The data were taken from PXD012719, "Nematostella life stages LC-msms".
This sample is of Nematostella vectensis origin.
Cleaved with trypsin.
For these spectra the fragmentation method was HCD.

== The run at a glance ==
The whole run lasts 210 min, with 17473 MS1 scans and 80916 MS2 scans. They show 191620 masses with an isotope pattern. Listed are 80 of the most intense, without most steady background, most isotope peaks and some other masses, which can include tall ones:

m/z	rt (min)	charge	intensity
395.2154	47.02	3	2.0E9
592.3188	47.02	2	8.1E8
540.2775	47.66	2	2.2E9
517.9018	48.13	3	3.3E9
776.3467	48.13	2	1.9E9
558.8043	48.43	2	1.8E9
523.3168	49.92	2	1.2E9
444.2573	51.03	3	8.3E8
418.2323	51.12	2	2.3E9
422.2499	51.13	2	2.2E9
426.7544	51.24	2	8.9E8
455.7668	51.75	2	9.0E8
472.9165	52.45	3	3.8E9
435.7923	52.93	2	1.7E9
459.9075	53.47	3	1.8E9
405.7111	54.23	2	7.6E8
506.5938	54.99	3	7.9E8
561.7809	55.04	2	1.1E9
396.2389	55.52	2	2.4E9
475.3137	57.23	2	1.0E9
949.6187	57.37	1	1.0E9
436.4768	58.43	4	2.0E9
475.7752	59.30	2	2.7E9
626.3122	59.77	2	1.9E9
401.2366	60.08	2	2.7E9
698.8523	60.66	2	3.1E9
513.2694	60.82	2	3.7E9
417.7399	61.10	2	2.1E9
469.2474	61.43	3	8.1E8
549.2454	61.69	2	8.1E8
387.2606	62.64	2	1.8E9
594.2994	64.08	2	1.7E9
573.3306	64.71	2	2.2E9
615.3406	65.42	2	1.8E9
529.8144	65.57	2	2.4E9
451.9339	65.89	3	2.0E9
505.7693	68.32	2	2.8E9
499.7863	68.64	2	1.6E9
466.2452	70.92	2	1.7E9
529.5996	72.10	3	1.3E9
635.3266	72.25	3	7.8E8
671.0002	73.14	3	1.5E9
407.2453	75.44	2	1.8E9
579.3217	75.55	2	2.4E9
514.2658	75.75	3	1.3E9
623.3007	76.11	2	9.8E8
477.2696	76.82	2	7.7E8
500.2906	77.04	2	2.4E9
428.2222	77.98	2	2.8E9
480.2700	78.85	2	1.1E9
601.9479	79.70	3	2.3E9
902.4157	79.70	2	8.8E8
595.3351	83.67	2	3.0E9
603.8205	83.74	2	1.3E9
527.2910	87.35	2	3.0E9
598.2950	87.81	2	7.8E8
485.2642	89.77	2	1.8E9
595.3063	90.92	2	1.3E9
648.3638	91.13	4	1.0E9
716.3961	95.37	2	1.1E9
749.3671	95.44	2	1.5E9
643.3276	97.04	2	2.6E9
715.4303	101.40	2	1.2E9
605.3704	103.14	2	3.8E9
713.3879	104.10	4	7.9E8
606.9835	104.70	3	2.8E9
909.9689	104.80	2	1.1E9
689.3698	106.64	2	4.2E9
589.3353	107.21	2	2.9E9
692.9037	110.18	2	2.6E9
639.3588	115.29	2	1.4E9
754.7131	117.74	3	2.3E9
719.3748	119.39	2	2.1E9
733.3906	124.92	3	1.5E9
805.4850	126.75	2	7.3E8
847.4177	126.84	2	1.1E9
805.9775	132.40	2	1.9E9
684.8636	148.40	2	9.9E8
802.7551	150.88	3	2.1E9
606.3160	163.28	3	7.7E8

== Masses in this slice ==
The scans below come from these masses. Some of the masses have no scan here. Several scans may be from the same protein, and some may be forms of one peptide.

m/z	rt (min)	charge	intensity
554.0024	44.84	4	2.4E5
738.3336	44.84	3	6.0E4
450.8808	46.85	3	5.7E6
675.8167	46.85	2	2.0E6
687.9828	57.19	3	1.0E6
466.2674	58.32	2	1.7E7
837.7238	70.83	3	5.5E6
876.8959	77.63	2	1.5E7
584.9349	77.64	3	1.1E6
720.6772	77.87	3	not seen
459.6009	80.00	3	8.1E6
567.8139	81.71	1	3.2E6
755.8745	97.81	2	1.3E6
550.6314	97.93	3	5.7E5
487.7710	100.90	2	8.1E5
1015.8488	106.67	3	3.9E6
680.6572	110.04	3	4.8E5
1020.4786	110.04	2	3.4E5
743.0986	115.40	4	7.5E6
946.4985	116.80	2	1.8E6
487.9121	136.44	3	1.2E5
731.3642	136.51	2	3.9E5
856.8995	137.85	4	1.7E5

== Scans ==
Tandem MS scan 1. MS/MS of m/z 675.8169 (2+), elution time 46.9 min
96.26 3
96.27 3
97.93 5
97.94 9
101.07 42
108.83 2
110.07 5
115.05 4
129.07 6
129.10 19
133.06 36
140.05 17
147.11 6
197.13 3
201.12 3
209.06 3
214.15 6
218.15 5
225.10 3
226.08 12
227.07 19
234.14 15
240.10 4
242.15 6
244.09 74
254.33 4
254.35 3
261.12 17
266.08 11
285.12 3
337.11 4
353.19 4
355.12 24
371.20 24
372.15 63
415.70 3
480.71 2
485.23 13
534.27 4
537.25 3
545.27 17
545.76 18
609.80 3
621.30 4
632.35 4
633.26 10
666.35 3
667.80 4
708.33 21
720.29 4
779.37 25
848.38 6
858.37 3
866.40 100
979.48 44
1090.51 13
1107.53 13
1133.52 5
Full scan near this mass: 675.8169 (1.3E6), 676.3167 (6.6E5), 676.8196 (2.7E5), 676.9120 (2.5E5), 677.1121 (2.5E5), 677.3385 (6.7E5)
Best match: DQQISASSYHSK
Est. probability: 0.99
Alternative assignments: none close
Protein: Uncharacterized protein (NEMVEDRAFT_v1g247592, A7SV43)
Peak assignments: 101.07 = immonium Q | 110.07 = immonium H | 129.10 = y1-18 | 147.11 = y1 | 201.12 = internal IS | 214.15 = internal QI-28 | 225.10 = internal HS | 226.08 = b2-18 | 227.07 = b2-17 | 234.14 = y2 | 242.15 = internal QI | 244.09 = b2 | 353.19 = y3-18 | 355.12 = b3-17 | 371.20 = y3 | 372.15 = b3 | 485.23 = b4 | 534.27 = y4 | 545.27 = y10-18(2+) | 545.76 = y10-17(2+) | 621.30 = y5 | 708.33 = y6 | 779.37 = y7 | 848.38 = y8-18 | 866.40 = y8 | 979.48 = y9 | 1090.51 = y10-17 | 1107.53 = y10

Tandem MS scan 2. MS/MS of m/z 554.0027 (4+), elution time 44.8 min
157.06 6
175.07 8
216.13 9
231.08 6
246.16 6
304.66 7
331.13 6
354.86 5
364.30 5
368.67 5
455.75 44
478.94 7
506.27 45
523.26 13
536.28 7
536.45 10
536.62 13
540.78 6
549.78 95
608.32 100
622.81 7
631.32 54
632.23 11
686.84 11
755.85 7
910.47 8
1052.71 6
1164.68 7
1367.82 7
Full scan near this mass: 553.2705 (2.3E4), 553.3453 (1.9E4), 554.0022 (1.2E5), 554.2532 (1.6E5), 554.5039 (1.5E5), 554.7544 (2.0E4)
Best match: DSQM(ox)TASSQYSTSSKPQHAR
Est. probability: 0.90
Alternative assignments: none close
Protein: a variant or close relative of Uncharacterized protein (NEMVEDRAFT_v1g247592, A7SV43)
Peak assignments: 175.07 = a2 | 216.13 = internal SK | 246.16 = y2 | 304.66 = y5(2+) | 331.13 = b3 | 455.75 = y8(2+) | 506.27 = y9(2+) | 540.78 = y10-18(2+) | 549.78 = y10(2+) | 608.32 = y5 | 622.81 = y11-17(2+) | 631.32 = y11(2+) | 632.23 = b6-18 | 686.84 = y12-17(2+) | 910.47 = y8

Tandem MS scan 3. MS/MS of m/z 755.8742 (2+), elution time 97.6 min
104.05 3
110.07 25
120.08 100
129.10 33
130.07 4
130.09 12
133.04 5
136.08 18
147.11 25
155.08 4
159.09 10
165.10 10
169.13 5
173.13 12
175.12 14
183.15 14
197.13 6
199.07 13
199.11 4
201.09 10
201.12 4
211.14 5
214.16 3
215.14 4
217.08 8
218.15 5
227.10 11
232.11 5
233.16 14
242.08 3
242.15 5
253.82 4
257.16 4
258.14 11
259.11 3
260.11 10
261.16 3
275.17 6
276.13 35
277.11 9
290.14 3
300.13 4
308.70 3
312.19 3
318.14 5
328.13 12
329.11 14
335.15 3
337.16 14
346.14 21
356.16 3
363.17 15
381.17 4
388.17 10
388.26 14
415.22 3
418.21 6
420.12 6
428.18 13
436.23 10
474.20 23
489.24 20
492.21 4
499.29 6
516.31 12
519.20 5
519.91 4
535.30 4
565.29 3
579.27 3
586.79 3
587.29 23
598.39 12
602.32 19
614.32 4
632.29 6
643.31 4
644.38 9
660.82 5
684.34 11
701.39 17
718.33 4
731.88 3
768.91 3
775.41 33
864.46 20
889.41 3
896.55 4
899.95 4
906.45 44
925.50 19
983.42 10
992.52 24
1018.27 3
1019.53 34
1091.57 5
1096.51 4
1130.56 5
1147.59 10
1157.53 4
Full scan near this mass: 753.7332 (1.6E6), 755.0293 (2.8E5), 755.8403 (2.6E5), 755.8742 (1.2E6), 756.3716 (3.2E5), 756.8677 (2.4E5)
Best match: ESFQLMMQQIQK
Est. probability: 0.99
Alternative assignments: none close
Protein: Small monomeric GTPase (NEMVEDRAFT_v1g240618, A7RTS1)
Peak assignments: 104.05 = immonium M | 120.08 = immonium F | 129.10 = y1-18 | 130.09 = y1-17 | 147.11 = y1 | 199.07 = b2-18 | 217.08 = b2 | 257.16 = y2-18 | 258.14 = y2-17 | 275.17 = y2 | 346.14 = b3-18 | 363.17 = internal SFQ | 388.17 = internal MQQ | 388.26 = y3 | 474.20 = b4-18 | 492.21 = b4 | 499.29 = y4-17 | 516.31 = y4 | 587.29 = b5-18 | 644.38 = y5 | 718.33 = b6-18 | 775.41 = y6 | 906.45 = y7 | 1019.53 = y8 | 1130.56 = y9-17 | 1147.59 = y9

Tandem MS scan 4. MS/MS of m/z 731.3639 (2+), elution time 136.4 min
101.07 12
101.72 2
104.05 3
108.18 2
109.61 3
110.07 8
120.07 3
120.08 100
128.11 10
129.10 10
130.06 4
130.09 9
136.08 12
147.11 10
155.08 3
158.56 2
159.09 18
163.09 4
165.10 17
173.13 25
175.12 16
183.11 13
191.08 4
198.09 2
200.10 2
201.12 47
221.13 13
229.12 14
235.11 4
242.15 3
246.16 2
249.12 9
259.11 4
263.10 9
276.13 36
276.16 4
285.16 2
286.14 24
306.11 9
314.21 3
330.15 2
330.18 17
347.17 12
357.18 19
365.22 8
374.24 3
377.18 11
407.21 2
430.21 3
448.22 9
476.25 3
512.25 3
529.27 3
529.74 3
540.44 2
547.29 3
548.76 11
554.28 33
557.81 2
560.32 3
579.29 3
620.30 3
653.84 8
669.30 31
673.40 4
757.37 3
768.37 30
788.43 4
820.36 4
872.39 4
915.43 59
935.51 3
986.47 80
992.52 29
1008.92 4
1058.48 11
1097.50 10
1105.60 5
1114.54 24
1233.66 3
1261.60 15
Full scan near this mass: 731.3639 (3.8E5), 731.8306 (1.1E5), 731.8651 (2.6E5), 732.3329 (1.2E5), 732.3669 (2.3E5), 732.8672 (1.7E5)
Best match: VTFQAFVDFMTR
Est. probability: 0.99
Alternative assignments: none close
Protein: Alpha actinin (NEMVEDRAFT_v1g206855, A7S4X0)
Peak assignments: 101.07 = immonium Q | 104.05 = immonium M | 120.08 = immonium F | 173.13 = a2 | 175.12 = y1 | 183.11 = b2-18 | 200.10 = internal QA | 201.12 = b2 | 221.13 = internal TF-28 | 235.11 = internal DF-28 | 249.12 = internal TF | 263.10 = internal DF | 276.13 = internal FQ | 276.16 = y2 | 330.18 = b3-18 | 347.17 = internal FQA | 377.18 = internal TFQ | 407.21 = y3 | 448.22 = internal TFQA | 476.25 = b4 | 529.27 = b5-18 | 547.29 = b5 | 548.76 = y9-18(2+) | 554.28 = y4 | 669.30 = y5 | 768.37 = y6 | 915.43 = y7 | 986.47 = y8 | 1097.50 = y9-17 | 1114.54 = y9 | 1261.60 = y10

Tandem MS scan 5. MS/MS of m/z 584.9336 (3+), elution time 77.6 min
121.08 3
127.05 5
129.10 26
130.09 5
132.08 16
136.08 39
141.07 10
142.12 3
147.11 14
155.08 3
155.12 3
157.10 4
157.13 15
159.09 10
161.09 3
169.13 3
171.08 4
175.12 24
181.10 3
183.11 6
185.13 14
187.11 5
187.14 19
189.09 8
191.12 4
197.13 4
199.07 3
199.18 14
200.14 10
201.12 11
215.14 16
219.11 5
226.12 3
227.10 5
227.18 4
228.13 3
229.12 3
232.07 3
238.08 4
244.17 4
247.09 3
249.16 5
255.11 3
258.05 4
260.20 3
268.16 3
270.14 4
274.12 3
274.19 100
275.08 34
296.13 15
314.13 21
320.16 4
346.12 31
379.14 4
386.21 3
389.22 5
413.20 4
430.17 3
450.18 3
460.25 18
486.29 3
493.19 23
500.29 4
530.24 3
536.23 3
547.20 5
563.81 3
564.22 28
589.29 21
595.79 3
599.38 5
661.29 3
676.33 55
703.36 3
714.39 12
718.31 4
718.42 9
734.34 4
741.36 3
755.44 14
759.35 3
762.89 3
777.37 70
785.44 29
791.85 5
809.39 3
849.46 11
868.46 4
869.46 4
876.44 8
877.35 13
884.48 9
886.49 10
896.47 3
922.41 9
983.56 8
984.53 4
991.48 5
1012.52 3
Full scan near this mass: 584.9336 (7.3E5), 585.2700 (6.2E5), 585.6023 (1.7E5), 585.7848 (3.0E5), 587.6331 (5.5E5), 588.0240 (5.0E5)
Best match: NC(cam)AFAPTDVTSEADVR
Est. probability: 0.99
Alternative assignments: none close
Protein: 3-hydroxyacyl-CoA dehydrogenase type-2 (NEMVEDRAFT_v1g163220, A7RVM2)
Peak assignments: 161.09 = internal TS-28 | 171.08 = internal TS-18 | 175.12 = y1 | 183.11 = internal VT-18 | 189.09 = internal TS | 191.12 = internal AF-28 | 201.12 = internal VT | 219.11 = internal AF | 232.07 = internal C(cam)A | 247.09 = a2 | 258.05 = b2-17 | 270.14 = internal APT | 274.19 = y2 | 275.08 = b2 | 296.13 = internal PTD-18 | 314.13 = internal PTD | 346.12 = b3 | 379.14 = internal C(cam)AF | 389.22 = y3 | 413.20 = internal PTDV | 450.18 = internal C(cam)AFA | 460.25 = y4 | 493.19 = b4 | 536.23 = a5 | 547.20 = b5-17 | 564.22 = b5 | 589.29 = y5 | 676.33 = y6 | 777.37 = y7 | 876.44 = y8 | 877.35 = b8 | 991.48 = y9

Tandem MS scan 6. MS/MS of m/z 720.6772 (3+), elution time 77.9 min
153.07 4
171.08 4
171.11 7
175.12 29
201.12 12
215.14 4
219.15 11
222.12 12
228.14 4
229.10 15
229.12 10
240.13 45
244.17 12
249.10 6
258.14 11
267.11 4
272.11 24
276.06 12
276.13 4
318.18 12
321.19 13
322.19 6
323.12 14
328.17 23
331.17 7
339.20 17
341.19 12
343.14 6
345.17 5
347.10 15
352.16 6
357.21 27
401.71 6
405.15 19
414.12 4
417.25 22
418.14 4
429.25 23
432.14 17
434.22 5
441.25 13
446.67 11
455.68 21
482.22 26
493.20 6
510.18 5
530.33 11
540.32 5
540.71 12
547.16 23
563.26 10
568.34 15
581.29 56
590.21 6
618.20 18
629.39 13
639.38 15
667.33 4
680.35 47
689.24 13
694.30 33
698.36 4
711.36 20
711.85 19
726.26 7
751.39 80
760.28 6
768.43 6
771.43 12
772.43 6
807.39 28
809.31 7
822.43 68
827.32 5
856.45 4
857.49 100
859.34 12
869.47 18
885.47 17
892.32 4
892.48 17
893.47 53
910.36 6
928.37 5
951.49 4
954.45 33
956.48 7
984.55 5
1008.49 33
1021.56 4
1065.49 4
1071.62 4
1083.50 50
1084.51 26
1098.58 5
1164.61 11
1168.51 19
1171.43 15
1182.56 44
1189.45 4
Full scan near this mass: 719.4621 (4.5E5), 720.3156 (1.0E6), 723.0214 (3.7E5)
Best match: EHEESNTTC(cam)TIPMVIVGNK isolated at M+1
Est. probability: 0.99
Alternative assignments: none close
Protein: Small monomeric GTPase (NEMVEDRAFT_v1g240618, A7RTS1)
Peak assignments: 249.10 = b2-18 | 267.11 = b2 | 318.18 = y3 | 405.15 = b7-18(2+) | 417.25 = y4 | 429.25 = y8(2+) | 455.68 = b8-18(2+) | 530.33 = y5 | 629.39 = y6 | 726.26 = b6 | 809.31 = b7-18 | 827.32 = b7 | 857.49 = y8 | 910.36 = b8-18 | 928.37 = b8 | 1071.62 = y10 | 1171.43 = b10-18 | 1189.45 = b10

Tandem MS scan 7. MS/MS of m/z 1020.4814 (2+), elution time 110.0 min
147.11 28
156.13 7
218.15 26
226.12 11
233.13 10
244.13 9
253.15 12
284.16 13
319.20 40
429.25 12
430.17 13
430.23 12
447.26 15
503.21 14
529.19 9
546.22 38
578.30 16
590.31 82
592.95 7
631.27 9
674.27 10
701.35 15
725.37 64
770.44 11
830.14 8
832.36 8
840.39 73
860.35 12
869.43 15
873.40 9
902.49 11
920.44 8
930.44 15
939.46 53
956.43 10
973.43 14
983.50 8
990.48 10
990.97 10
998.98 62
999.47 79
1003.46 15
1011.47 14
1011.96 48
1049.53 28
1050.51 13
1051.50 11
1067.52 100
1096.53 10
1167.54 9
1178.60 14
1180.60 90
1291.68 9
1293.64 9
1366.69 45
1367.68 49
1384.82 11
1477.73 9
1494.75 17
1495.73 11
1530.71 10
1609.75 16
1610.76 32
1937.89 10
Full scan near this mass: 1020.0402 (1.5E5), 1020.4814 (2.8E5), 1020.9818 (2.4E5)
Best match: MNGKDQWIQVDFMQTAK
Est. probability: 0.90
Alternative assignments: none close
Protein: Uncharacterized protein (NEMVEDRAFT_v1g247592, A7SV43)
Peak assignments: 147.11 = y1 | 218.15 = y2 | 244.13 = internal KD | 319.20 = y3 | 429.25 = y4-18 | 430.17 = internal DQW | 430.23 = y4-17 | 447.26 = y4 | 578.30 = y5 | 725.37 = y6 | 840.39 = y7 | 869.43 = y14(2+) | 939.46 = y8 | 956.43 = b8-17 | 1011.47 = prec-18(2+) | 1011.96 = prec-17(2+) | 1067.52 = y9 | 1180.60 = y10 | 1366.69 = y11 | 1367.68 = y11 iso1 | 1477.73 = y12-17 | 1494.75 = y12 | 1609.75 = y13

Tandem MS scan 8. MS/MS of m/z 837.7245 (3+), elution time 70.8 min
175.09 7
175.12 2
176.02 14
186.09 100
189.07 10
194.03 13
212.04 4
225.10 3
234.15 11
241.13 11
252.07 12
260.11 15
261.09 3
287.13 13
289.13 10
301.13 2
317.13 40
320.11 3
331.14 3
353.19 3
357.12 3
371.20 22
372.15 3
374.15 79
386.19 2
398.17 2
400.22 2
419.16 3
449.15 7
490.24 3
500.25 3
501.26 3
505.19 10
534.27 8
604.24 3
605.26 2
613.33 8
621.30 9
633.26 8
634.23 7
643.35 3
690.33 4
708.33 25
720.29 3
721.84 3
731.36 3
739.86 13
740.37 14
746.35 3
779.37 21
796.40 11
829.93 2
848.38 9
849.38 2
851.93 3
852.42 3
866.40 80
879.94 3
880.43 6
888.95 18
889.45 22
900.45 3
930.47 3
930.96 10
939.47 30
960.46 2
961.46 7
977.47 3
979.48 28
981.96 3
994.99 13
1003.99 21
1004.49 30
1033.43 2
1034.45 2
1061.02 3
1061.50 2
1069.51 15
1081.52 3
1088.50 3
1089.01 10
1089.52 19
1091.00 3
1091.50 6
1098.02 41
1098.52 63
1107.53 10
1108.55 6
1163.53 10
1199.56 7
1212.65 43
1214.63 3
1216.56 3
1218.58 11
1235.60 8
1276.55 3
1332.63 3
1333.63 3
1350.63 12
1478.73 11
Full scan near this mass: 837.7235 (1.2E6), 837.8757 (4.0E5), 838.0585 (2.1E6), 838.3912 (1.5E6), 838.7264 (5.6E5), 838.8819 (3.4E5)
Against scan 1, the neutral mass is about 1160.53 Da heavier. Recurring here: that scan's y3, y4, y5, y6, y7, y8, y9 and y10.
Best match: (carb)-AAMGMETGQIKDQQISASSYHSK
Est. probability: 0.90
Alternative assignments: none close
Protein: Uncharacterized protein (NEMVEDRAFT_v1g247592, A7SV43)
Peak assignments: 186.09 = b2 | 189.07 = internal MG | 225.10 = internal HS | 234.15 = y2 | 260.11 = internal AMG | 261.09 = internal ME | 287.13 = internal TGQ | 289.13 = a3 | 301.13 = internal YH | 317.13 = b3 | 320.11 = internal MGM | 353.19 = y3-18 | 371.20 = y3 | 372.15 = internal DQQ | 374.15 = b4 | 400.22 = internal TGQI | 419.16 = internal GMET | 449.15 = internal MGME | 490.24 = y9(2+) | 500.25 = internal KDQQ | 505.19 = b5 | 534.27 = y4 | 621.30 = y5 | 634.23 = b6 | 708.33 = y6 | 731.36 = y13-17(2+) | 739.86 = y13(2+) | 740.37 = y13(2+) iso1 | 779.37 = y7 | 796.40 = y14(2+) | 848.38 = y8-18 | 849.38 = y8-17 | 866.40 = y8 | 879.94 = y16-18(2+) | 880.43 = y16-17(2+) | 888.95 = y16(2+) | 889.45 = y16(2+) iso1 | 930.47 = y17-18(2+) | 930.96 = y17-17(2+) | 939.47 = y17(2+) | 979.48 = y9 | 994.99 = y18-18(2+) | 1003.99 = y18(2+) | 1004.49 = y18(2+) iso1 | 1033.43 = b10 | 1034.45 = b10 iso1 | 1069.51 = y19(2+) | 1089.01 = y20-18(2+) | 1089.52 = y20-18(2+) iso1 | 1098.02 = y20(2+) | 1098.52 = y20(2+) iso1 | 1107.53 = y10 | 1163.53 = y21(2+) | 1218.58 = y11-17 | 1235.60 = y11 | 1276.55 = b12 | 1350.63 = y12 | 1478.73 = y13

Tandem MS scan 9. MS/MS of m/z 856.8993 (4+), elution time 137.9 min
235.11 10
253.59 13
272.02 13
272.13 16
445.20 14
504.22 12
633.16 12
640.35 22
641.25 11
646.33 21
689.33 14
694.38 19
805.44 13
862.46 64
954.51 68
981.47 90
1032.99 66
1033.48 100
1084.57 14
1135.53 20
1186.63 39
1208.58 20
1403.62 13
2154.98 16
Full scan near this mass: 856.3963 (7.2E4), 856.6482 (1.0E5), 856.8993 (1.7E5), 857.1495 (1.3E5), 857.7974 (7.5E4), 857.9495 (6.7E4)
Best match: FSVGDIVEC(cam)FGFPWQHYC(cam)VLPEDHQSLR isolated at M+2
Est. probability: 0.55
Alternative assignments: none close
Protein: 15-oxoprostaglandin 13-reductase (NEMVEDRAFT_v1g165928, A7S3A7), if the peptide is right
Peak assignments: 235.11 = b2 | 272.13 = internal VGD | 640.35 = y5 | 981.47 = y8 | 1032.99 = y16(2+) | 1033.48 = y16(2+) iso1 | 1208.58 = y19(2+)

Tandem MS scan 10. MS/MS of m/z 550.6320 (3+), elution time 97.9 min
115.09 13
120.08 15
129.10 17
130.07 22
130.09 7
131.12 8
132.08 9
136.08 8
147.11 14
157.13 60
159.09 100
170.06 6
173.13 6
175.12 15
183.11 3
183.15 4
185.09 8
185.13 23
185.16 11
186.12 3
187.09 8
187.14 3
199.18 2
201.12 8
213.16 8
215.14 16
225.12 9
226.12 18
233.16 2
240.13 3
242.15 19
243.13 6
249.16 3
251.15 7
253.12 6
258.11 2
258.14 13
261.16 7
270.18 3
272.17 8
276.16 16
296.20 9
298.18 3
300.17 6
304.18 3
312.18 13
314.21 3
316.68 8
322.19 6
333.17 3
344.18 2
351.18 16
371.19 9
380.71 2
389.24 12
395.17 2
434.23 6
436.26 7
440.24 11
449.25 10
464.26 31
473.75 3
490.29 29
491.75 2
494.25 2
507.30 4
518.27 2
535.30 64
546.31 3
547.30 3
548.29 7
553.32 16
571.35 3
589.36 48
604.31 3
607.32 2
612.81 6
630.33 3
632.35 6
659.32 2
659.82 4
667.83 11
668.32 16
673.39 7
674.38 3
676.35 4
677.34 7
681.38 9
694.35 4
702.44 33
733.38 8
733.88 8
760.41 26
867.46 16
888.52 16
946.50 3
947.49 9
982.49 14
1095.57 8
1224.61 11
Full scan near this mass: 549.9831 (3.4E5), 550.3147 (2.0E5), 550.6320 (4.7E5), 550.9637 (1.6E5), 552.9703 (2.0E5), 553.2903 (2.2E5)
Best match: AILQELDWQLQHR
Est. probability: 0.99
Alternative assignments: none close
Protein: GST C-terminal domain-containing protein (NEMVEDRAFT_v1g240962, A7RVG0)
Peak assignments: 157.13 = a2 | 159.09 = immonium W | 175.12 = y1 | 185.13 = b2 | 312.18 = y2 | 371.19 = internal LQE | 434.23 = y6(2+) | 440.24 = y3 | 491.75 = y7(2+) | 548.29 = y8(2+) | 553.32 = y4 | 612.81 = y9(2+) | 667.83 = y10-18(2+) | 668.32 = y10-17(2+) | 681.38 = y5 | 733.38 = y11(2+) | 733.88 = y11(2+) iso1 | 867.46 = y6 | 982.49 = y7 | 1095.57 = y8 | 1224.61 = y9

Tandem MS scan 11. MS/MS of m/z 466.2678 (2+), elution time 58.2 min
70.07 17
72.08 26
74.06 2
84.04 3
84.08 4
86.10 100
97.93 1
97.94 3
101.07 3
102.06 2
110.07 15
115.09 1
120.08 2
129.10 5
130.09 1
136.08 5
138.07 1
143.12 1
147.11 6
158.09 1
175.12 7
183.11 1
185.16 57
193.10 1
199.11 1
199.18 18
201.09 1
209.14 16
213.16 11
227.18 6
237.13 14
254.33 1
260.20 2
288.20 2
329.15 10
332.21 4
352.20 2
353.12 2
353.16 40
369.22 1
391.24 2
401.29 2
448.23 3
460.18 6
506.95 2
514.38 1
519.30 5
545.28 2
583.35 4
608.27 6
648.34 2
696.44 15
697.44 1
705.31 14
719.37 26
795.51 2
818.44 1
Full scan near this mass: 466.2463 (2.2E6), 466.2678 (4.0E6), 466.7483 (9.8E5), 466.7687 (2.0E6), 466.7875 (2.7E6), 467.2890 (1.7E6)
Best match: LVAEQMIK
Est. probability: 0.99
Alternative assignments: none close
Protein: 3-hydroxyacyl-CoA dehydrogenase type-2 (NEMVEDRAFT_v1g163220, A7RVM2)
Peak assignments: 72.08 = immonium V | 84.04 = immonium E-18 | 84.08 = immonium K-17 | 86.10 = immonium L/I | 101.07 = immonium Q | 102.06 = immonium E | 129.10 = y1-18 | 130.09 = y1-17 | 147.11 = y1 | 185.16 = a2 | 201.09 = internal AE | 213.16 = b2 | 260.20 = y2 | 329.15 = internal AEQ | 391.24 = y3 | 460.18 = internal AEQM | 519.30 = y4 | 648.34 = y5 | 719.37 = y6 | 818.44 = y7

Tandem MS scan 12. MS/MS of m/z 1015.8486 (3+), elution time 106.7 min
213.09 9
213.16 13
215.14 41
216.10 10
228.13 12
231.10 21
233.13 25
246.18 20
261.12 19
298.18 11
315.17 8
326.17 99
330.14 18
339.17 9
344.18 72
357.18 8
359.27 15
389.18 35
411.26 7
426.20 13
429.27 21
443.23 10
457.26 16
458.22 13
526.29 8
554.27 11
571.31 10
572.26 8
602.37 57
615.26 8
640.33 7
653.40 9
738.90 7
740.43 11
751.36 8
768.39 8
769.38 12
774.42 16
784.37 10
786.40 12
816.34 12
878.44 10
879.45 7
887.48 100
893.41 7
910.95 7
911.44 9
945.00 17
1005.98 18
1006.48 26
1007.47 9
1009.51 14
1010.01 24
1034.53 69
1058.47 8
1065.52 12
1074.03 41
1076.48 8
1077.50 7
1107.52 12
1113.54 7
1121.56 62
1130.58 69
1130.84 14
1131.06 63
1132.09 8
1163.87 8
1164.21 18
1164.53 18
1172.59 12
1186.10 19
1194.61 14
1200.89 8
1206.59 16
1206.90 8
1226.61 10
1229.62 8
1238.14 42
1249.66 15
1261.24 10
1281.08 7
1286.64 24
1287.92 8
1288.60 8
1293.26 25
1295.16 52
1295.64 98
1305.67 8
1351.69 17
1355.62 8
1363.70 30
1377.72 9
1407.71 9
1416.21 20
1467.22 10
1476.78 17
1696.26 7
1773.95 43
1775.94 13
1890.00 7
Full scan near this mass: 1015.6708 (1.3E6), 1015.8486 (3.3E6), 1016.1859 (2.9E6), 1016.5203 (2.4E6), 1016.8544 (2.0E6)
Best match: ITEINSQLEEDPSLINKSPYGDGWIVK
Est. probability: 0.99
Alternative assignments: none close
Protein: Glycine cleavage system H protein (NEMVEDRAFT_v1g81576, A7RHF2)
Peak assignments: 213.09 = internal DP | 213.16 = internal IV | 215.14 = b2 | 216.10 = internal SQ | 228.13 = internal IN | 231.10 = internal TE | 233.13 = internal PY-28 | 246.18 = y2 | 261.12 = internal PY | 298.18 = internal PSL | 315.17 = internal INS | 326.17 = b3-18 | 330.14 = internal NSQ | 339.17 = internal EIN-18 | 344.18 = b3 | 357.18 = internal EIN | 359.27 = y3 | 411.26 = internal PSLI | 429.27 = a4 | 443.23 = internal INSQ | 457.26 = b4 | 458.22 = internal TEIN | 571.31 = b5 | 602.37 = y5 | 640.33 = b6-18 | 653.40 = internal PSLINK | 738.90 = y13(2+) | 768.39 = b7-18 | 769.38 = b7-17 | 774.42 = y7 | 786.40 = b7 | 887.48 = y16(2+) | 945.00 = y17(2+) | 1009.51 = y18(2+) | 1010.01 = y18(2+) iso1 | 1034.53 = y9 | 1065.52 = y19-17(2+) | 1074.03 = y19(2+) | 1121.56 = y10 | 1130.58 = y20(2+) | 1186.10 = y21-17(2+) | 1194.61 = y21(2+) | 1229.62 = y22-17(2+) | 1238.14 = y22(2+) | 1249.66 = y11 | 1286.64 = y23-17(2+) | 1295.16 = y23(2+) | 1351.69 = y24(2+) | 1363.70 = y12 | 1407.71 = y25-17(2+) | 1416.21 = y25(2+) | 1476.78 = y13 | 1773.95 = y16

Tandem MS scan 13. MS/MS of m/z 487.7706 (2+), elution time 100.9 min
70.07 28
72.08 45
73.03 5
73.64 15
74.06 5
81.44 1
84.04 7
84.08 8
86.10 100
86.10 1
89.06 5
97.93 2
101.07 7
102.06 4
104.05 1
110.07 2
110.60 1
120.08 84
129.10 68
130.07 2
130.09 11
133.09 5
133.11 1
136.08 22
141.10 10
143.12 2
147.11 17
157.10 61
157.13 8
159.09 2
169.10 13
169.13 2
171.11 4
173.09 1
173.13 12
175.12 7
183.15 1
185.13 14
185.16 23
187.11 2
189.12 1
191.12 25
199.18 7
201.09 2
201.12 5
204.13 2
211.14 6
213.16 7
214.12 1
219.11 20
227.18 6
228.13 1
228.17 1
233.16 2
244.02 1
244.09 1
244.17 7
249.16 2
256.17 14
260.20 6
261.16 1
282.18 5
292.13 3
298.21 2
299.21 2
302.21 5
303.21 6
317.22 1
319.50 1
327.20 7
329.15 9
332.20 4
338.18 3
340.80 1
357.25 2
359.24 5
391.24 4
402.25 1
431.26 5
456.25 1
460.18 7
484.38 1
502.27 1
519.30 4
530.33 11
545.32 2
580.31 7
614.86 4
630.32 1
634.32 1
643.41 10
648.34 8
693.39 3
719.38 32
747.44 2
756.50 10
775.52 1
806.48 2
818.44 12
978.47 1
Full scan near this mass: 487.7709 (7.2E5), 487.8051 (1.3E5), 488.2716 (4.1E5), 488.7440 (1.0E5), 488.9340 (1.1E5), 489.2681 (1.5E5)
Relative to scan 11, this peptide measures about 43.01 Da heavier. Shared peaks include that scan's y1, y2, y3, y4, y5, y6 and y7. Moved by the same mass: that scan's b2 to 256.17.
Best match: (carb)-LVAEQMIK
Est. probability: 0.90
Alternative assignments: none close
Protein: 3-hydroxyacyl-CoA dehydrogenase type-2 (NEMVEDRAFT_v1g163220, A7RVM2)
Peak assignments: 72.08 = immonium V | 84.04 = immonium E-18 | 84.08 = immonium K-17 | 86.10 = immonium L/I | 101.07 = immonium Q | 102.06 = immonium E | 104.05 = immonium M | 129.10 = a1 | 130.09 = y1-17 | 143.12 = internal VA-28 | 147.11 = y1 | 157.10 = b1 | 171.11 = internal VA | 173.09 = internal AE-28 | 201.09 = internal AE | 228.17 = a2 | 256.17 = b2 | 260.20 = y2 | 327.20 = b3 | 329.15 = internal AEQ | 391.24 = y3 | 456.25 = b4 | 460.18 = internal AEQM | 502.27 = y4-17 | 519.30 = y4 | 630.32 = y5-18 | 648.34 = y5 | 719.38 = y6 | 818.44 = y7

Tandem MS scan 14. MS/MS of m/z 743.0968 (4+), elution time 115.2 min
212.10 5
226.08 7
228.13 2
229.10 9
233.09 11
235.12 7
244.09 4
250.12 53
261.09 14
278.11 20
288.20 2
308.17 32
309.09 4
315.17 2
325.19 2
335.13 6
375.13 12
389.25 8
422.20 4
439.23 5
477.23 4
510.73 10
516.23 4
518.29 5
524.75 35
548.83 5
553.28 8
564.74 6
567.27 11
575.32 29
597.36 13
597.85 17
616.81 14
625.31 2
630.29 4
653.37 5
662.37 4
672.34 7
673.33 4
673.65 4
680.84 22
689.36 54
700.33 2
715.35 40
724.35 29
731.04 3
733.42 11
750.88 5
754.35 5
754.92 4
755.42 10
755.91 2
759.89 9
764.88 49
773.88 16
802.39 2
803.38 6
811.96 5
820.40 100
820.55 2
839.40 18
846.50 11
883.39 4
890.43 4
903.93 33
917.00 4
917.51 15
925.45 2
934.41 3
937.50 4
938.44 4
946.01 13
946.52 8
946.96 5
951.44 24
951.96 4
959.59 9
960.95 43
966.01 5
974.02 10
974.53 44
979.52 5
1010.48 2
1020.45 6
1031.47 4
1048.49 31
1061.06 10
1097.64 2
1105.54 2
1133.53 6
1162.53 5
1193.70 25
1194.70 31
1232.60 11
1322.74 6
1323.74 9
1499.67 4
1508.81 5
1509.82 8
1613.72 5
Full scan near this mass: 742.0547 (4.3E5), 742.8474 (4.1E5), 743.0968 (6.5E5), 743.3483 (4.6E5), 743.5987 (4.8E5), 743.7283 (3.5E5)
Best match: LGHPDEYAHLVQSVMENPMMNGETIR isolated at M+1
Est. probability: 0.99
Alternative assignments: none close
Protein: 3-hydroxyacyl-CoA dehydrogenase type-2 (NEMVEDRAFT_v1g163220, A7RVM2)
Peak assignments: 212.10 = internal NP | 226.08 = internal EN-18 | 228.13 = internal VQ | 229.10 = internal PM | 235.12 = internal HP | 244.09 = internal EN | 261.09 = internal ME | 288.20 = y2 | 308.17 = b3 | 315.17 = internal VQS | 375.13 = internal MEN | 389.25 = y3 | 510.73 = b9(2+) | 516.23 = y9-17(2+) | 518.29 = y4 | 524.75 = y9(2+) | 567.27 = b10(2+) | 575.32 = y5 | 616.81 = b11(2+) | 672.34 = y6-17 | 680.84 = b12(2+) | 689.36 = y6 | 700.33 = y24(4+) | 715.35 = b13-18(2+) | 724.35 = b13(2+) | 764.88 = b14-18(2+) | 773.88 = b14(2+) | 802.39 = y7-18 | 803.38 = y7-17 | 820.40 = y7 | 839.40 = b15(2+) | 883.39 = b8 | 903.93 = b16(2+) | 934.41 = y8-17 | 951.44 = y8 | 960.95 = b17(2+) | 1020.45 = b9 | 1031.47 = y9-17 | 1048.49 = y9 | 1105.54 = a10 | 1133.53 = b10 | 1162.53 = y10 | 1232.60 = b11

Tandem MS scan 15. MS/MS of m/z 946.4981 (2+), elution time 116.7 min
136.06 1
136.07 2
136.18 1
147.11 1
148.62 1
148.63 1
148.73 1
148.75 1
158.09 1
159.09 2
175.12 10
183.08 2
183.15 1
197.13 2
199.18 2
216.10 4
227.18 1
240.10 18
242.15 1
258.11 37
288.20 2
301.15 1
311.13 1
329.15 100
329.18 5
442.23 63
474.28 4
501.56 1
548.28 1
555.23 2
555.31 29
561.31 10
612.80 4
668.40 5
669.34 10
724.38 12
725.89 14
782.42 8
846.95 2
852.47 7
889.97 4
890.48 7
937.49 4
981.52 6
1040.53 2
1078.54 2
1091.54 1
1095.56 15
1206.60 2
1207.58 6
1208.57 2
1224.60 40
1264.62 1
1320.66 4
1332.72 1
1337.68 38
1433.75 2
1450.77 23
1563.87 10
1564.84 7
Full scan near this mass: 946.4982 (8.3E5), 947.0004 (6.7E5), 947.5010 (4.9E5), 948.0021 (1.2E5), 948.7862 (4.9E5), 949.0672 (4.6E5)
Best match: (carb)-DGLLLWC(cam)QRKTAPYK
Est. probability: 0.35
Alternative assignments: none close
Protein: Alpha actinin (NEMVEDRAFT_v1g206855, A7S4X0), if the peptide is right
Peak assignments: 147.11 = y1 | 159.09 = immonium W | 199.18 = internal LL-28 | 227.18 = internal LL | 301.15 = a3 | 311.13 = b3-18 | 329.15 = b3 | 442.23 = b4 | 555.31 = b5 | 561.31 = y5-18 | 669.34 = y10(2+) | 725.89 = y11(2+) | 782.42 = y12(2+) | 937.49 = prec-18(2+) | 1320.66 = y10-17 | 1337.68 = y10 | 1433.75 = y11-17 | 1450.77 = y11 | 1563.87 = y12

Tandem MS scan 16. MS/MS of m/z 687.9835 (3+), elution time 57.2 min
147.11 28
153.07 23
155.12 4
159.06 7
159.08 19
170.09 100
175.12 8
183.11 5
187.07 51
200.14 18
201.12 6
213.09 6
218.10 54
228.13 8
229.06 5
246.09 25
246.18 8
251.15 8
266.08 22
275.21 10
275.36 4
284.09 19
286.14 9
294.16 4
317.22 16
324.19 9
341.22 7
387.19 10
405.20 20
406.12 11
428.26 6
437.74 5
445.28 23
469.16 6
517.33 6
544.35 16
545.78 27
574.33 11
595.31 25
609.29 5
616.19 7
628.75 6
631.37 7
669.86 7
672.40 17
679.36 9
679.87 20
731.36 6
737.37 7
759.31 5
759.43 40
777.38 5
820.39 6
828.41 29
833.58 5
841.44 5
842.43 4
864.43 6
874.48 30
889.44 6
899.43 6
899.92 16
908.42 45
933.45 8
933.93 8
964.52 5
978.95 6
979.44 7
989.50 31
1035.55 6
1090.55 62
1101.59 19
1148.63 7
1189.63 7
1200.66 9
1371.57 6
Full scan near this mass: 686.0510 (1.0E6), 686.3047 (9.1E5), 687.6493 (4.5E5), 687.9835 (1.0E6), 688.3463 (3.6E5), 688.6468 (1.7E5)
Best match: NMC(cam)C(cam)GTHVDNLSQVQAVK isolated at M+1
Est. probability: 0.99
Alternative assignments: none close
Protein: Alanyl-transfer RNA synthetases family profile domain-containing protein (NEMVEDRAFT_v1g158880, A7RHY7)
Peak assignments: 147.11 = y1 | 218.10 = a2 | 229.06 = b2-17 | 246.09 = b2 | 246.18 = y2 | 317.22 = y3 | 406.12 = b3 | 445.28 = y4 | 544.35 = y5 | 672.40 = y6 | 759.43 = y7 | 828.41 = y15(2+) | 899.92 = y16-17(2+) | 908.42 = y16(2+) | 1101.59 = y10 | 1200.66 = y11

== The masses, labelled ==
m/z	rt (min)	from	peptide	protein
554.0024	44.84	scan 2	DSQM(ox)TASSQYSTSSKPQHAR	a variant or close relative of Uncharacterized protein (A7SV43)
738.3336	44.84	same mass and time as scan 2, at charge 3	DSQM(ox)TASSQYSTSSKPQHAR	a variant or close relative of Uncharacterized protein (A7SV43)
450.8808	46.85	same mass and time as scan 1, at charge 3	DQQISASSYHSK	Uncharacterized protein (A7SV43)
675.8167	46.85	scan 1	DQQISASSYHSK	Uncharacterized protein (A7SV43)
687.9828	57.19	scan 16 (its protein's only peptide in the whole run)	NMC(cam)C(cam)GTHVDNLSQVQAVK isolated at M+1	Alanyl-transfer RNA synthetases family profile domain-containing protein (A7RHY7) (rests on one peptide)
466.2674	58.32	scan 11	LVAEQMIK	3-hydroxyacyl-CoA dehydrogenase type-2 (A7RVM2)
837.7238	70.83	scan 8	(carb)-AAMGMETGQIKDQQISASSYHSK	Uncharacterized protein (A7SV43)
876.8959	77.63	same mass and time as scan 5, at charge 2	NC(cam)AFAPTDVTSEADVR	3-hydroxyacyl-CoA dehydrogenase type-2 (A7RVM2)
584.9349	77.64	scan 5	NC(cam)AFAPTDVTSEADVR	3-hydroxyacyl-CoA dehydrogenase type-2 (A7RVM2)
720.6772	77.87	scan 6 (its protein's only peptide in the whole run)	EHEESNTTC(cam)TIPMVIVGNK isolated at M+1	Small monomeric GTPase (A7RTS1) (rests on one peptide)
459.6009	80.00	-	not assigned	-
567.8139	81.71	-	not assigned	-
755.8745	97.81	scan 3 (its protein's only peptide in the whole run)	ESFQLMMQQIQK	Small monomeric GTPase (A7RTS1) (rests on one peptide)
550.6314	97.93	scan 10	AILQELDWQLQHR	GST C-terminal domain-containing protein (A7RVG0)
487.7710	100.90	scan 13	(carb)-LVAEQMIK	3-hydroxyacyl-CoA dehydrogenase type-2 (A7RVM2)
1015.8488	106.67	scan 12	ITEINSQLEEDPSLINKSPYGDGWIVK	Glycine cleavage system H protein (A7RHF2)
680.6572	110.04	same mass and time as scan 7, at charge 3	MNGKDQWIQVDFMQTAK	Uncharacterized protein (A7SV43)
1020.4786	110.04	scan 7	MNGKDQWIQVDFMQTAK	Uncharacterized protein (A7SV43)
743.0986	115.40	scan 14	LGHPDEYAHLVQSVMENPMMNGETIR isolated at M+1	3-hydroxyacyl-CoA dehydrogenase type-2 (A7RVM2)
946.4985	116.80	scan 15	(carb)-DGLLLWC(cam)QRKTAPYK (only a guess)	Alpha actinin (A7S4X0), if the peptide is right
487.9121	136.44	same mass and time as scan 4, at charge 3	VTFQAFVDFMTR	Alpha actinin (A7S4X0)
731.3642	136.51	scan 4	VTFQAFVDFMTR	Alpha actinin (A7S4X0)
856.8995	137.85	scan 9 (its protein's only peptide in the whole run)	FSVGDIVEC(cam)FGFPWQHYC(cam)VLPEDHQSLR isolated at M+2 (uncertain)	15-oxoprostaglandin 13-reductase (A7S3A7), if the peptide is right (rests on one peptide)

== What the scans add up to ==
- Scans 1, 2, 7 and 8: 4 peptides of Uncharacterized protein (NEMVEDRAFT_v1g247592, A7SV43) or of its close relatives.
- Scans 3 and 6: 2 peptides of Small monomeric GTPase (NEMVEDRAFT_v1g240618, A7RTS1). These scans cover residues 101-119 and 157-168 of its 194 residues.
- Scans 5, 11, 13 and 14: 3 peptides of 3-hydroxyacyl-CoA dehydrogenase type-2 (NEMVEDRAFT_v1g163220, A7RVM2). These scans cover residues 56-71, 129-136 and 225-250 of its 259 residues.